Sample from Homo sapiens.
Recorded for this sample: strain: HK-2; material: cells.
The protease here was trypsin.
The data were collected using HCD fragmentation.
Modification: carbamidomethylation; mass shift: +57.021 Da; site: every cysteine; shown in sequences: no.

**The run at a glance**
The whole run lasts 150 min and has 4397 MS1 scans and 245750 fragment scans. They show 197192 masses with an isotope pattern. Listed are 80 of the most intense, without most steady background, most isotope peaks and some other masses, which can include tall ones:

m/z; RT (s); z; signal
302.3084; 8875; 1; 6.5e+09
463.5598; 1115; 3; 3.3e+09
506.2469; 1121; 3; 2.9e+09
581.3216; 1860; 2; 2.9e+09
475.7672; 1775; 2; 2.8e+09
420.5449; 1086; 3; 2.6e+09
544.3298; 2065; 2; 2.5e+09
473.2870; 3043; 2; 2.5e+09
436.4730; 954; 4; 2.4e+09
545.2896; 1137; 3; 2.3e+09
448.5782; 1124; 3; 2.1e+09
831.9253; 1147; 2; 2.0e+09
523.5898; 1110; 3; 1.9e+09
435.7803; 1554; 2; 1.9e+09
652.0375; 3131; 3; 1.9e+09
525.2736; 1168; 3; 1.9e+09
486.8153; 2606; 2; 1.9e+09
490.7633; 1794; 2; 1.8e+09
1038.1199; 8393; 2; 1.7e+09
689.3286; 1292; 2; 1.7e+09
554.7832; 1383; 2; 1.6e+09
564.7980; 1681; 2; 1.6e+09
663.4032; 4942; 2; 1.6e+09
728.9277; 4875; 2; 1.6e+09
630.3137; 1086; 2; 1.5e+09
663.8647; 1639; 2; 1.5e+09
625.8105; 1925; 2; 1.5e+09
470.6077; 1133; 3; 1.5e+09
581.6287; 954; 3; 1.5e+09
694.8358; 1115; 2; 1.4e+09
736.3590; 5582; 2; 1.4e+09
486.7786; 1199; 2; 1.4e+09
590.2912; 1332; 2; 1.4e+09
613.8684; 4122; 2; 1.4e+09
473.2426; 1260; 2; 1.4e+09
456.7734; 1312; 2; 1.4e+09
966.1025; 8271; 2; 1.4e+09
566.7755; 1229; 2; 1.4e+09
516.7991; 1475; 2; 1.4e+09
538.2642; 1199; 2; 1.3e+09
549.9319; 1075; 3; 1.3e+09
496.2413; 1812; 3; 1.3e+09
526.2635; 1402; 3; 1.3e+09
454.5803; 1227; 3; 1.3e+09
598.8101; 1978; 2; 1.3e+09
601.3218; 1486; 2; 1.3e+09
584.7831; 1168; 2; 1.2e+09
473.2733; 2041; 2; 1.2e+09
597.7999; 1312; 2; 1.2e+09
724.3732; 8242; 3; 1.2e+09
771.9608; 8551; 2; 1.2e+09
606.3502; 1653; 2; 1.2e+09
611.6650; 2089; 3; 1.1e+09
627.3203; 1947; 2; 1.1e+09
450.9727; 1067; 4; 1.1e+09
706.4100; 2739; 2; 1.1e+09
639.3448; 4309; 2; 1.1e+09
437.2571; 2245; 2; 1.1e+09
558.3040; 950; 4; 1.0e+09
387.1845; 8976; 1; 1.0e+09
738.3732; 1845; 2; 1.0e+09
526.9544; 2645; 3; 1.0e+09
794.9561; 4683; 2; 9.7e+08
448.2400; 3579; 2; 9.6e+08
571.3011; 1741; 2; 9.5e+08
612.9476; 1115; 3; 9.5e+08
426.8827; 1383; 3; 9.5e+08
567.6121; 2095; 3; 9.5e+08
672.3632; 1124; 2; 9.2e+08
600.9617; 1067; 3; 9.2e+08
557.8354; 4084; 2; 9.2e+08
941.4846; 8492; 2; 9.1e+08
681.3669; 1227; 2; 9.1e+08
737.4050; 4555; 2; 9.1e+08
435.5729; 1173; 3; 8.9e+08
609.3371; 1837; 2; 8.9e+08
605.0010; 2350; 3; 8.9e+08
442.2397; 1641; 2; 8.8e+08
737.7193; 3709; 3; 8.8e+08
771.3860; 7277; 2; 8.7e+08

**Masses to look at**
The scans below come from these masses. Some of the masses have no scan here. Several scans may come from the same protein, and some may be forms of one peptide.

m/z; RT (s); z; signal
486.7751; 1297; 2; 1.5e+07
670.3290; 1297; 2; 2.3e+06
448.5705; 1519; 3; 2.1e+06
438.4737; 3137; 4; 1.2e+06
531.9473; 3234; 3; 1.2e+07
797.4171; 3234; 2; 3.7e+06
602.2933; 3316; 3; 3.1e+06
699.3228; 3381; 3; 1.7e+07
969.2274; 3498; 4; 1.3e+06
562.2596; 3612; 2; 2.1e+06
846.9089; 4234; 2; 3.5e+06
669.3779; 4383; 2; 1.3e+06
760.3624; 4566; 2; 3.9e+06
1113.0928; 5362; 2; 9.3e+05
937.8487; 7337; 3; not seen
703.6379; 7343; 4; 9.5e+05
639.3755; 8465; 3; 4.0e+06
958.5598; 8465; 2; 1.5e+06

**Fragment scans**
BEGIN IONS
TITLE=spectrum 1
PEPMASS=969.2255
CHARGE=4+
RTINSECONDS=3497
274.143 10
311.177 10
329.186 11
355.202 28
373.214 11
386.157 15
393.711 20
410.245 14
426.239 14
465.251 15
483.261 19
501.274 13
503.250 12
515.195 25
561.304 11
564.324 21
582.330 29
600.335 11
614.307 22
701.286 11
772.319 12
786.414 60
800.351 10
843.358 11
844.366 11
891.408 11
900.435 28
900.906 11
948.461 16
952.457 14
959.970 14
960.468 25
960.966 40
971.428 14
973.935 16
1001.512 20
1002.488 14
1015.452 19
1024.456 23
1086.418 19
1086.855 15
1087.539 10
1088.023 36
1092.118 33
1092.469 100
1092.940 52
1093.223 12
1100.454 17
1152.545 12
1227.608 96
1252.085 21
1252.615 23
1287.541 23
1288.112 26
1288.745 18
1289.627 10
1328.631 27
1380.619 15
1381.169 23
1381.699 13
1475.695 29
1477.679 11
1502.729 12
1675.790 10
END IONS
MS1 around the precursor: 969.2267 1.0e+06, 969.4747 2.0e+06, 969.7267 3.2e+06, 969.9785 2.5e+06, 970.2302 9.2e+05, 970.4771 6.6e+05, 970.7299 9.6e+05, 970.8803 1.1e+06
ID: no reliable match

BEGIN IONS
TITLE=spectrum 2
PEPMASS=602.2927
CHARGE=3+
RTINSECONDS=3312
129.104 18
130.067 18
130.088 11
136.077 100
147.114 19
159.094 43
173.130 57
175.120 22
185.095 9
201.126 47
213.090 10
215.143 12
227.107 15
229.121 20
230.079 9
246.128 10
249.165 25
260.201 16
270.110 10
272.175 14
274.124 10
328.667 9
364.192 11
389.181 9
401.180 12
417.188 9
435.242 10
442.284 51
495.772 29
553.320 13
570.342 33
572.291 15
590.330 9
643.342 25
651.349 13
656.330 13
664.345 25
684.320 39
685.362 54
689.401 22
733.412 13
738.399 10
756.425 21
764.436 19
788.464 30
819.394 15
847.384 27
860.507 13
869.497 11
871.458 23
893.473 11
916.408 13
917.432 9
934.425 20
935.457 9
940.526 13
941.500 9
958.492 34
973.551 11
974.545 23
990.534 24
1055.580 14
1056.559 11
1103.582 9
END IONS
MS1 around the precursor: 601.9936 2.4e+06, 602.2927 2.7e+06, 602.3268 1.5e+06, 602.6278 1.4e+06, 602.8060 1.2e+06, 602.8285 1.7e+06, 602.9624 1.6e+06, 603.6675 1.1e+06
ID: ERDPWYSWDQPGLR
Assignment confidence: confident, 99%
What each peak is: Y immonium (136.077), W immonium (159.094), y1 (175.120), b3 (401.180), y4 (442.284), y5-NH3 (553.320), y5 (570.342), b5 (684.320), y6 (685.362), a6 (819.394), b6 (847.384), y7 (871.458), b7-H2O (916.408), b7 (934.425), y8 (958.492)

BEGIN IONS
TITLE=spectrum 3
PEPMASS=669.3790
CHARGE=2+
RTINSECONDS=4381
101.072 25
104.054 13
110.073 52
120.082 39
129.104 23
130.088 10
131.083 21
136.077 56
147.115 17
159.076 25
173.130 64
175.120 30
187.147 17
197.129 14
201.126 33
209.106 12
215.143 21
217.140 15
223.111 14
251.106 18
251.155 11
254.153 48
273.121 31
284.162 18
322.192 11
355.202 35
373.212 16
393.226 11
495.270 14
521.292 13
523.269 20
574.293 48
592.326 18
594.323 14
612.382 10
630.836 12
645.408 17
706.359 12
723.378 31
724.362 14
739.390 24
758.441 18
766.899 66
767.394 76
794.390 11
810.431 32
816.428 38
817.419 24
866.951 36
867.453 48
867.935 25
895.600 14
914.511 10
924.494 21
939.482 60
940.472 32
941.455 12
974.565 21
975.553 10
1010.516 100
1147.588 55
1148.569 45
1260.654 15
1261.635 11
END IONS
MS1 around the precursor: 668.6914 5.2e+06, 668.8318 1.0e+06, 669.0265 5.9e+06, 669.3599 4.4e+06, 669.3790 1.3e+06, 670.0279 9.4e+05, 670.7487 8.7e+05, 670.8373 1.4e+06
ID: YSLSELSVLQAK
Assignment confidence: doubtful, 25%
What each peak is: Q immonium (101.072), y1-H2O (129.104), y1-NH3 (130.088), Y immonium (136.077), y1 (147.115), y2-NH3 (201.126), a2 (223.111), b2 (251.106), y9 (974.565)

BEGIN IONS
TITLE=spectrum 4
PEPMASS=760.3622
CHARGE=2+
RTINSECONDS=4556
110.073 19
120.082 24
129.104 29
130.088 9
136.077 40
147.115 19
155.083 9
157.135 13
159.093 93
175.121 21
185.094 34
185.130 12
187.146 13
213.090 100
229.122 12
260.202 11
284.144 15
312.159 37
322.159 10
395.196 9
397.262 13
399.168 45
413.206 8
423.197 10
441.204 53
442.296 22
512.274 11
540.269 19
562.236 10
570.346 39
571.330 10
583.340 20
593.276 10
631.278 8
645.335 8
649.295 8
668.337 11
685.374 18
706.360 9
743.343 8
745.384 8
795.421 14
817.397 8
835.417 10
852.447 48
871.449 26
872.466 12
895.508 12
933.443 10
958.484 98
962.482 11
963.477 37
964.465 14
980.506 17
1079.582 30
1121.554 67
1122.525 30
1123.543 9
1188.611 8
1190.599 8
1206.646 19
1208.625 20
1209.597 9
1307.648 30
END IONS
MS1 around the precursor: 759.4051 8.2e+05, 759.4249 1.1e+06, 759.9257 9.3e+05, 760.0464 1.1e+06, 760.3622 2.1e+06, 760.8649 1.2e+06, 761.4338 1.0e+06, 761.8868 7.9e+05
Relative to scan 2, the neutral mass is about 285.15 Da lighter. The peaks in common include scan 2's y1, y5, y6, y7 and y8. Moved by the same mass: that scan's b5 to 399.168 (b3 here), b6 to 562.236 (b4 here).
ID: DPWYSWDQPGLR
Assignment confidence: confident, 99%
What each peak is: Y immonium (136.077), internal PG (155.083), W immonium (159.093), y1 (175.121), a2 (185.094), b2 (213.090), internal PW (284.144), b3 (399.168), b4 (562.236), y5 (570.346), y6-NH3 (668.337), y6 (685.374), y7 (871.449), y8 (958.484), y9 (1121.554), y10 (1307.648)

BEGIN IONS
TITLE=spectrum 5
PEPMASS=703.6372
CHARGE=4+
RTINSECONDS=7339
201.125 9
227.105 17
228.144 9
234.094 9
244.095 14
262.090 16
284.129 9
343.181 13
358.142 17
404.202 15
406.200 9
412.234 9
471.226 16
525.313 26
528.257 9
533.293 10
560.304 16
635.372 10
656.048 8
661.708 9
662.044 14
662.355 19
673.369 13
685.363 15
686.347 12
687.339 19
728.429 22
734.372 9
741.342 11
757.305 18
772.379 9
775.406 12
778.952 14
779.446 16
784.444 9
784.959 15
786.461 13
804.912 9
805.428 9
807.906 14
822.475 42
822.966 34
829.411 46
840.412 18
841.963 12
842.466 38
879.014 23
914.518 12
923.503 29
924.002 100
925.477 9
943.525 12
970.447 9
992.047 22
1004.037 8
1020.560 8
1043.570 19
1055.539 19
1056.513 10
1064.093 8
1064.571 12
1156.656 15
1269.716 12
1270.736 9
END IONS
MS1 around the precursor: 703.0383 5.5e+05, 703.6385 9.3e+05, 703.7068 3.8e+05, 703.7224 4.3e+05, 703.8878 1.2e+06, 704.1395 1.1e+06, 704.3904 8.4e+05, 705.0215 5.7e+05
ID: ARPSLCSGPELSTSVLLEQILRPCK
Assignment confidence: confident, 99%
What each peak is: b2 (228.144), b6++ (343.181), y3 (404.202), b8-H2O++ (406.200), b4 (412.234), b5 (525.313), b10++ (528.257), y4 (560.304), y10++ (635.372), y17+++ (661.708), y17+++ isotope (662.044), y5 (673.369), y12++ (728.429), b7 (772.379), y13++ (778.952), y13++ isotope (779.446), y6 (786.461), y14++ (822.475), b8 (829.411), y15++ (879.014), y7 (914.518), y16++ (943.525), y17++ (992.047), y18++ (1020.560), y8 (1043.570), y19++ (1064.093), y9 (1156.656), y10 (1269.716)

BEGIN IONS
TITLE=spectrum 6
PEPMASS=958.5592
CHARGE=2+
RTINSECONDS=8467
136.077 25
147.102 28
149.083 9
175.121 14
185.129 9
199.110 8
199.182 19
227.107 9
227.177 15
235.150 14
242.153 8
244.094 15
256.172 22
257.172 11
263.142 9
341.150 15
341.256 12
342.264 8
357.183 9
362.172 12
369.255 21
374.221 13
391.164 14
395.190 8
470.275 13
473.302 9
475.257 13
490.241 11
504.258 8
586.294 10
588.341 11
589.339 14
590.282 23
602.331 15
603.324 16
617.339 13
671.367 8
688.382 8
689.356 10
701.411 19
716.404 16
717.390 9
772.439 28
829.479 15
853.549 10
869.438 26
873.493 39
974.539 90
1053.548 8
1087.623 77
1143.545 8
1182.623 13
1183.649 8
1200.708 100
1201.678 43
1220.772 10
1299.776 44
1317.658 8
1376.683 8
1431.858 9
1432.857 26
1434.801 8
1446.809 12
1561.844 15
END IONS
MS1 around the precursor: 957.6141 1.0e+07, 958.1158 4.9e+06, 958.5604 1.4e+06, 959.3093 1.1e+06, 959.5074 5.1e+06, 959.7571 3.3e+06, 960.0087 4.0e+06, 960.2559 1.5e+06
ID: LIQDFVLLTTAVEVAQR
Assignment confidence: confident, 99%
What each peak is: y1 (175.121), a2 (199.182), b2 (227.177), internal IQ (242.153), internal QD (244.094), internal IQD (357.183), internal DFV (362.172), y3 (374.221), internal QDF (391.164), b4 (470.275), internal DFVL (475.257), a5 (589.339), y5 (602.331), b5 (617.339), y6 (701.411), b6 (716.404), y7 (772.439), b7 (829.479), y8 (873.493), y9 (974.539), y10 (1087.623), y11 (1200.708), y12 (1299.776)

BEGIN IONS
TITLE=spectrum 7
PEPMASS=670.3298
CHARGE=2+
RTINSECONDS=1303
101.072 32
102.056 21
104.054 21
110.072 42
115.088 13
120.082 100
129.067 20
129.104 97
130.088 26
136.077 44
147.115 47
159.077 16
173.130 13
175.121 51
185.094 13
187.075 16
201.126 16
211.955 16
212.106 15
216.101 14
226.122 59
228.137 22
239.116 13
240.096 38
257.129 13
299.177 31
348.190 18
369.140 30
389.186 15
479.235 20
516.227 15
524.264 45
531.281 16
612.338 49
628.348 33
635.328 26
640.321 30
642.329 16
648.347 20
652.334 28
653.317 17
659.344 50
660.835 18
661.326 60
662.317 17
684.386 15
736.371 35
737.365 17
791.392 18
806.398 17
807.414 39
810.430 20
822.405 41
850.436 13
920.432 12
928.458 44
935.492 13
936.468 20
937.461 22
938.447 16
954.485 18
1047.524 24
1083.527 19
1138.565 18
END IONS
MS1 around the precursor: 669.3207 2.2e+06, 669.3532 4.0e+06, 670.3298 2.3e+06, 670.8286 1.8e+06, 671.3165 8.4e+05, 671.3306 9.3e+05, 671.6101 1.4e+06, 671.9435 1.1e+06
ID: QQEFATGVMSNK
Assignment confidence: confident, 99%
What each peak is: a1 (101.072), E immonium (102.056), M immonium (104.054), F immonium (120.082), y1-H2O (129.104), y1-NH3 (130.088), y1 (147.115), b2-H2O (239.116), b2 (257.129), y3 (348.190), b3-NH3 (369.140), y4 (479.235), y6 (635.328), p-H2O++ (661.326), y7 (736.371), y8 (807.414), y9-H2O (936.468), y9-NH3 (937.461), y9 (954.485), y10 (1083.527)

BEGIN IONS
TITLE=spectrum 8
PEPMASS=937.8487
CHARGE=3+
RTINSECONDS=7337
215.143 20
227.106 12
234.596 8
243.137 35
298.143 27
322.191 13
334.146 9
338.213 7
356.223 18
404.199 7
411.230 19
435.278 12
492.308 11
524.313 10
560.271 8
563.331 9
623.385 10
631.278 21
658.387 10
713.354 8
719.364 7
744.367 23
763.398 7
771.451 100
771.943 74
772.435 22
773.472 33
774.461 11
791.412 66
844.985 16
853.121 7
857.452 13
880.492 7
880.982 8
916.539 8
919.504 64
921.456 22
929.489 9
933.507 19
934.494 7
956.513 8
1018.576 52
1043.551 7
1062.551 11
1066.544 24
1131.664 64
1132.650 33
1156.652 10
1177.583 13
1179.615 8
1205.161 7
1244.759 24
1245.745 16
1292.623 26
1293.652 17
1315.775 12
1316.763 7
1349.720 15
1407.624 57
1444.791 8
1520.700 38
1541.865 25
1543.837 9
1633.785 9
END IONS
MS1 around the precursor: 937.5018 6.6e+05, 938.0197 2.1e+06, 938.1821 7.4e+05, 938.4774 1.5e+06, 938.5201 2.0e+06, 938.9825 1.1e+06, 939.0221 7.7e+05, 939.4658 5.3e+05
Same neutral mass as scan 5, at another charge and at about the same time. Recurring here: that scan's y3, y8 and y9.
ID: ARPSLCSGPELSTSVLLEQILRPCK
Assignment confidence: tentative, 60%
What each peak is: y3 (404.199), b14-H2O++ (713.354), y8 (1043.551), y9 (1156.652)
Probable co-eluting peptide: DAFPEAIIVKPSDIFGR/2 at m/z 938.02, with y8 (919.504), b9 (956.513), y12 (1315.775), y14 (1541.865)

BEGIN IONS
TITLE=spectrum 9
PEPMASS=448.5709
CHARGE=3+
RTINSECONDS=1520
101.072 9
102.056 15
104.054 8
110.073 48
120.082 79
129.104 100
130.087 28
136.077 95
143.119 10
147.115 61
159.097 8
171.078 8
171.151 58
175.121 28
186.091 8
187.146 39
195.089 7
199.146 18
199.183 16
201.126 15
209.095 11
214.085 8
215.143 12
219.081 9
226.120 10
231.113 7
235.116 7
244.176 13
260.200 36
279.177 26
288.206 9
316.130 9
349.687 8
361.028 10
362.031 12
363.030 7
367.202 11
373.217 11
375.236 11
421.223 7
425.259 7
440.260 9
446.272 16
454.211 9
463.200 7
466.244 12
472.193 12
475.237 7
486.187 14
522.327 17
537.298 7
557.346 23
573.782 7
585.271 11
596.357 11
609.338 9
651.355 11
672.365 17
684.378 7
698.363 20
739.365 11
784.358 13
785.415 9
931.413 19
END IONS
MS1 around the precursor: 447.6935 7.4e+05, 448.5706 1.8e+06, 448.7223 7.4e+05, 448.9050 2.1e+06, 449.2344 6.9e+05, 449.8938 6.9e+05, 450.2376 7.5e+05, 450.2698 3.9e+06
ID: VVTIFGHDCAPK
Assignment confidence: doubtful, 35%
What each peak is: H immonium (110.073), F immonium (120.082), y1-H2O (129.104), y1-NH3 (130.087), y1 (147.115), a2 (171.151), b2 (199.146), y4 (475.237), y8 (931.413)

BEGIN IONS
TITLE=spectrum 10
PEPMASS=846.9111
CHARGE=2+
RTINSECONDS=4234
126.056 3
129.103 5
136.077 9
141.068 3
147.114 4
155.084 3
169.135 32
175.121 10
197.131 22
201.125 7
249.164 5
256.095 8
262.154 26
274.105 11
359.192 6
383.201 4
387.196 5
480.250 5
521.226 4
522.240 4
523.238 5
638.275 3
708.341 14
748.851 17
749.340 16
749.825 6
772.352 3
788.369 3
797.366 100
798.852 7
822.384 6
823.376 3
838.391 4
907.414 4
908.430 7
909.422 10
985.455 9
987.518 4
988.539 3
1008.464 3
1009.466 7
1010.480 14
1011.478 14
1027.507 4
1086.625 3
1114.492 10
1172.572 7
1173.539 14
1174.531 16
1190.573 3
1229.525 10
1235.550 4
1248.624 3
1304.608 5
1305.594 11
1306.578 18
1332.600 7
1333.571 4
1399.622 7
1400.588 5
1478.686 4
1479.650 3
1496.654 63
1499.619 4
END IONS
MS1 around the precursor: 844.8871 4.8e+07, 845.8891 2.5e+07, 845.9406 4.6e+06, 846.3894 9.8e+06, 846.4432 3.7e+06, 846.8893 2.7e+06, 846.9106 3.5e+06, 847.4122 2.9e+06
ID: VPPGLDEYNPFSDSR
Assignment confidence: confident, 99%
What each peak is: Y immonium (136.077), internal PG (155.084), a2 (169.135), y1 (175.121), b2 (197.131), y2 (262.154), internal PPGLD (480.250), internal LDEY (521.226), internal YNPF (522.240), y6 (708.341), y13++ (748.851), y14-H2O++ (788.369), y14++ (797.366), y7 (822.384), p-NH3++ (838.391), b9 (985.455), y9 (1114.492), y10 (1229.525), y12 (1399.622), y13-H2O (1478.686), y13-NH3 (1479.650)

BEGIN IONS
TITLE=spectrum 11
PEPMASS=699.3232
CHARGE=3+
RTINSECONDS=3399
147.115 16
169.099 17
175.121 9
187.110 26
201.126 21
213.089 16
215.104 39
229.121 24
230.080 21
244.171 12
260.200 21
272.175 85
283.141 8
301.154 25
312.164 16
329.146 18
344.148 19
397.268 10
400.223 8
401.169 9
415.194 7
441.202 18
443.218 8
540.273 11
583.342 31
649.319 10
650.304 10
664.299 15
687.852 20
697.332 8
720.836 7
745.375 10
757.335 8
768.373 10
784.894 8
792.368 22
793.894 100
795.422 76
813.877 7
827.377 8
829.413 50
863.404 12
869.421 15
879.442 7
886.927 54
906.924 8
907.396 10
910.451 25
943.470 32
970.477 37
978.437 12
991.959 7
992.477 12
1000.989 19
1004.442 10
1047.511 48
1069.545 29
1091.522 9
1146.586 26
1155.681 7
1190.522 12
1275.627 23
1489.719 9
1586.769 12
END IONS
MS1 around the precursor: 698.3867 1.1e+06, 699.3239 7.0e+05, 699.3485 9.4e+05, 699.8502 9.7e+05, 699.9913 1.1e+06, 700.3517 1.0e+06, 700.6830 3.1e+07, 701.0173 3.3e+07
ID: unassigned

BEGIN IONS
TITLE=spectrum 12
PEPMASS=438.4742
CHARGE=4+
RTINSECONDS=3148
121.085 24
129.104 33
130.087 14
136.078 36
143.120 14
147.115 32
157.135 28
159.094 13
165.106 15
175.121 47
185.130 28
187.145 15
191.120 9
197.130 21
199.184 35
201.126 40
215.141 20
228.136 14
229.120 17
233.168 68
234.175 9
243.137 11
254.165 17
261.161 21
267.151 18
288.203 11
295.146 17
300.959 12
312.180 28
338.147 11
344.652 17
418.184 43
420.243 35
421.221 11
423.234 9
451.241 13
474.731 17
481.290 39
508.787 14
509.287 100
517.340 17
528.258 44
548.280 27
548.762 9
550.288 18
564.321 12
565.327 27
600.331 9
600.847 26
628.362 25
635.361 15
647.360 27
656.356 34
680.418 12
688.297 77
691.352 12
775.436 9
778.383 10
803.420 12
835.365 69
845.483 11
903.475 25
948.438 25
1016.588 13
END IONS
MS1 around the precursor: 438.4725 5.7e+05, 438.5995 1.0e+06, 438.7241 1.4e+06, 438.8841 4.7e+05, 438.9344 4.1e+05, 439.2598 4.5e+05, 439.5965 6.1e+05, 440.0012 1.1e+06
ID: RPPSAFFLFCSEHR
Assignment confidence: confident, 99%
What each peak is: y1 (175.121), b2 (254.165), y2-NH3 (295.146), y2 (312.180), y5++ (344.652), y6++ (418.184), b4-H2O (420.243), b4-NH3 (421.221), y7++ (474.731), a5 (481.290), b5 (509.287), y4 (528.258), a6 (628.362), b6 (656.356), y5 (688.297), a7 (775.436), b7 (803.420), y6 (835.365), y7 (948.438)

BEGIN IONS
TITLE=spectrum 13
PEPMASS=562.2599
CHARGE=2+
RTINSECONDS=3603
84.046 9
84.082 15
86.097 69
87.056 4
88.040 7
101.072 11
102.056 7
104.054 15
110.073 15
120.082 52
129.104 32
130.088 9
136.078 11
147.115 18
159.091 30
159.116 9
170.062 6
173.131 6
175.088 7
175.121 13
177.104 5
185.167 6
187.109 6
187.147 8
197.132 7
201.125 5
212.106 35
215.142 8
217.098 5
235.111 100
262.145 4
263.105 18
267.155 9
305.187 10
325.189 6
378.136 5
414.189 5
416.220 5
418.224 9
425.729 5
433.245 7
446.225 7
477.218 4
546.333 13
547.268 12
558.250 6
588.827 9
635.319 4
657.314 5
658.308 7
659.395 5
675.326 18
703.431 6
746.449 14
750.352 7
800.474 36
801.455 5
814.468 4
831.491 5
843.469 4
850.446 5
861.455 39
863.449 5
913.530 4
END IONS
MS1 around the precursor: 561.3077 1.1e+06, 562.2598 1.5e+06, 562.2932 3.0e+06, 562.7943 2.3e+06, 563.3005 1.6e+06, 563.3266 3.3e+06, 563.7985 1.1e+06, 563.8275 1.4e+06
ID: DFWQEGWR
Assignment confidence: fairly confident, 85%
What each peak is: E-H2O immonium (84.046), a1 (88.040), Q immonium (101.072), E immonium (102.056), F immonium (120.082), W immonium (159.091), y1 (175.121), a2 (235.111), b2 (263.105), y3 (418.224), y4 (547.268), y5-H2O (657.314), y5-NH3 (658.308), y5 (675.326)

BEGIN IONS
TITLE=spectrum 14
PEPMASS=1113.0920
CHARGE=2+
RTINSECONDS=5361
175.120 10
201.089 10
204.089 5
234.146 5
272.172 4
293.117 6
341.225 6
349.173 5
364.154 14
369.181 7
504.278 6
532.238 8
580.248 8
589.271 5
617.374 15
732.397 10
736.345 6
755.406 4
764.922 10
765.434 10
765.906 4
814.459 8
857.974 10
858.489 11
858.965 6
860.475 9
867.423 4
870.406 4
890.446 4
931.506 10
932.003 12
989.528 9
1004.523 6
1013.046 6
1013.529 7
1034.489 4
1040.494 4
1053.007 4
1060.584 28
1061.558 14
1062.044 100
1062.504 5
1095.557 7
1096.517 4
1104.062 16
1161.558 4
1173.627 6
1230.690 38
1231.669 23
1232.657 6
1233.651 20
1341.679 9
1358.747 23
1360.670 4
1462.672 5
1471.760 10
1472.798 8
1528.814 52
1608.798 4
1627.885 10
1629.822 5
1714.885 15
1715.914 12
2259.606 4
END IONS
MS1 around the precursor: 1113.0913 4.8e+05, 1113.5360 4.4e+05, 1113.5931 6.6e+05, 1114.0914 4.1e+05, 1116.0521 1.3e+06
ID: EAYFSVGLQGIAEKDIETVR
Assignment confidence: confident, 99%
What each peak is: y1 (175.120), b2 (201.089), b3 (364.154), y4 (504.278), b5-H2O (580.248), y5 (617.374), y6 (732.397), y14++ (764.922), y15++ (814.459), y16++ (857.974), y7 (860.475), b8 (867.423), y17++ (931.506), y17++ isotope (932.003), y8 (989.528), y18-NH3++ (1004.523), y18++ (1013.046), b10-H2O (1034.489), y9 (1060.584), p-H2O++ (1104.062), y10 (1173.627), y11 (1230.690), y12-NH3 (1341.679), y12 (1358.747), y14 (1528.814), b15 (1608.798), y15 (1627.885)

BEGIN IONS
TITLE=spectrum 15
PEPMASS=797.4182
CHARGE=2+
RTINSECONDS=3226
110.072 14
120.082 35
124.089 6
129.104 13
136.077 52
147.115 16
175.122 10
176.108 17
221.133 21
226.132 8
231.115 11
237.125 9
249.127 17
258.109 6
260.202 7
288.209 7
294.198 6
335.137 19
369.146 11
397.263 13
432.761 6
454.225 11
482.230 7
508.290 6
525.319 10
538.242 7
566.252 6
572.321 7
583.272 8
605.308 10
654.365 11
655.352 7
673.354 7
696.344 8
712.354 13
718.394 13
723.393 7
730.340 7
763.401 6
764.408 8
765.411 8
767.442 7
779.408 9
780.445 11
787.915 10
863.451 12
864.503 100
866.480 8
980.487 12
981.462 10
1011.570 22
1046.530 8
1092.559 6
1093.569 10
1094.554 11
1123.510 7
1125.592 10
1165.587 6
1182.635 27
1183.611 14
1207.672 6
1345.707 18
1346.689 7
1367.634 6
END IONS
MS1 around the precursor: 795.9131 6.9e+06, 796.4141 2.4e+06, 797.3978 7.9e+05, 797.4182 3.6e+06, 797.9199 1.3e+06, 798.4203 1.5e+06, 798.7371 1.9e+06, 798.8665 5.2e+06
ID: FTYGNFPLEQHLK
Assignment confidence: confident, 99%
What each peak is: H immonium (110.072), F immonium (120.082), y1-H2O (129.104), Y immonium (136.077), y1 (147.115), a2 (221.133), b2-H2O (231.115), b2 (249.127), internal EQ (258.109), y2 (260.202), internal YGN (335.137), y3 (397.263), y7++ (432.761), y4-NH3 (508.290), y4 (525.319), internal PLEQH (605.308), y5 (654.365), y11++ (673.354), internal PLEQHL (718.394), b6 (730.340), y6 (767.442), y7 (864.503), y8 (1011.570), y10 (1182.635), y11 (1345.707)

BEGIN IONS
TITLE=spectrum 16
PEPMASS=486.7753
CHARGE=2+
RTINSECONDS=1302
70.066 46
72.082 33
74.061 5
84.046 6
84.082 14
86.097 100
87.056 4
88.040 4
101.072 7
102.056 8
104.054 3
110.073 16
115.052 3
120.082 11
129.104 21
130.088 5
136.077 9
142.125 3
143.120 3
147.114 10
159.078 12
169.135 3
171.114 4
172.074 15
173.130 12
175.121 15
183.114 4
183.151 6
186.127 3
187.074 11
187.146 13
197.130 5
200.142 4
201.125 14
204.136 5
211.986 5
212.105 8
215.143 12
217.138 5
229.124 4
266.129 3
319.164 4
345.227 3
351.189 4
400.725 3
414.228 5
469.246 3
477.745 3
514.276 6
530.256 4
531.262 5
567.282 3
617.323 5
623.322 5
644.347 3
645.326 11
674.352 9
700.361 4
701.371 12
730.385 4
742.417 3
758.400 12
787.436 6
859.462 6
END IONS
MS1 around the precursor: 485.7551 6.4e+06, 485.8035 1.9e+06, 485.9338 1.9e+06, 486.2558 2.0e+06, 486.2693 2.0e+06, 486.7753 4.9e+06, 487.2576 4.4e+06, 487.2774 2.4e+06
ID: ITIMQNPR
Assignment confidence: confident, 99%
What each peak is: P immonium (70.066), T immonium (74.061), Q-NH3 immonium (84.046), L/I immonium (86.097), N immonium (87.056), Q immonium (101.072), M immonium (104.054), y1 (175.121), a2 (187.146), b2-H2O (197.130), internal NP (212.105), b2 (215.143), y4 (514.276), y5 (645.326), b6 (701.371), y6 (758.400), y7 (859.462)

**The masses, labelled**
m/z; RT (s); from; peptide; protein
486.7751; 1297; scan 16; ITIMQNPR; RPS18
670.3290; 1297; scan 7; QQEFATGVMSNK; SCAMP1
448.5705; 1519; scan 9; VVTIFGHDCAPK (only a guess); SH3BP4, if the peptide is right
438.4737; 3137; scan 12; RPPSAFFLFCSEHR; HMGB2
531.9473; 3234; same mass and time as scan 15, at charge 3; FTYGNFPLEQHLK; PITRM1
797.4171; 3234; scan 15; FTYGNFPLEQHLK; PITRM1
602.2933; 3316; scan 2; ERDPWYSWDQPGLR; NDUFB8
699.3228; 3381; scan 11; unknown; -
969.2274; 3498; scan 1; unknown; -
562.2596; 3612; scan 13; DFWQEGWR; PITRM1
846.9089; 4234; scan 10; VPPGLDEYNPFSDSR; SCAMP1
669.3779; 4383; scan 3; YSLSELSVLQAK (only a guess); SH3BP4, if the peptide is right
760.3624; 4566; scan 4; DPWYSWDQPGLR; NDUFB8
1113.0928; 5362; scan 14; EAYFSVGLQGIAEKDIETVR; PITRM1
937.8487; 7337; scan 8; ARPSLCSGPELSTSVLLEQILRPCK (uncertain); SH3BP4, if the peptide is right
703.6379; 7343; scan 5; ARPSLCSGPELSTSVLLEQILRPCK; SH3BP4
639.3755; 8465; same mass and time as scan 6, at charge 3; LIQDFVLLTTAVEVAQR; SH3BP4
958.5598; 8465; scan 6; LIQDFVLLTTAVEVAQR; SH3BP4

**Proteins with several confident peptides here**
- Scans 2 and 4: 2 peptides of NADH dehydrogenase [ubiquinone] 1 beta subcomplex subunit 8, mitochondrial (NDUFB8, O95169). These scans cover residues 85-98 of its 186 residues.
- Scans 5 and 6: 2 peptides of SH3 domain-binding protein 4 (SH3BP4, Q9P0V3). These scans cover residues 725-749 and 840-856 of its 963 residues. Scans 3, 8 and 9 may belong here too.
- Scans 7 and 10: 2 peptides of Secretory carrier-associated membrane protein 1 (SCAMP1, O15126). These scans cover residues 30-44 and 300-311 of its 338 residues.
- Scans 13, 14 and 15: 3 peptides of Presequence protease, mitochondrial (PITRM1, Q5JRX3). These scans cover residues 176-183, 266-278 and 386-405 of its 1037 residues.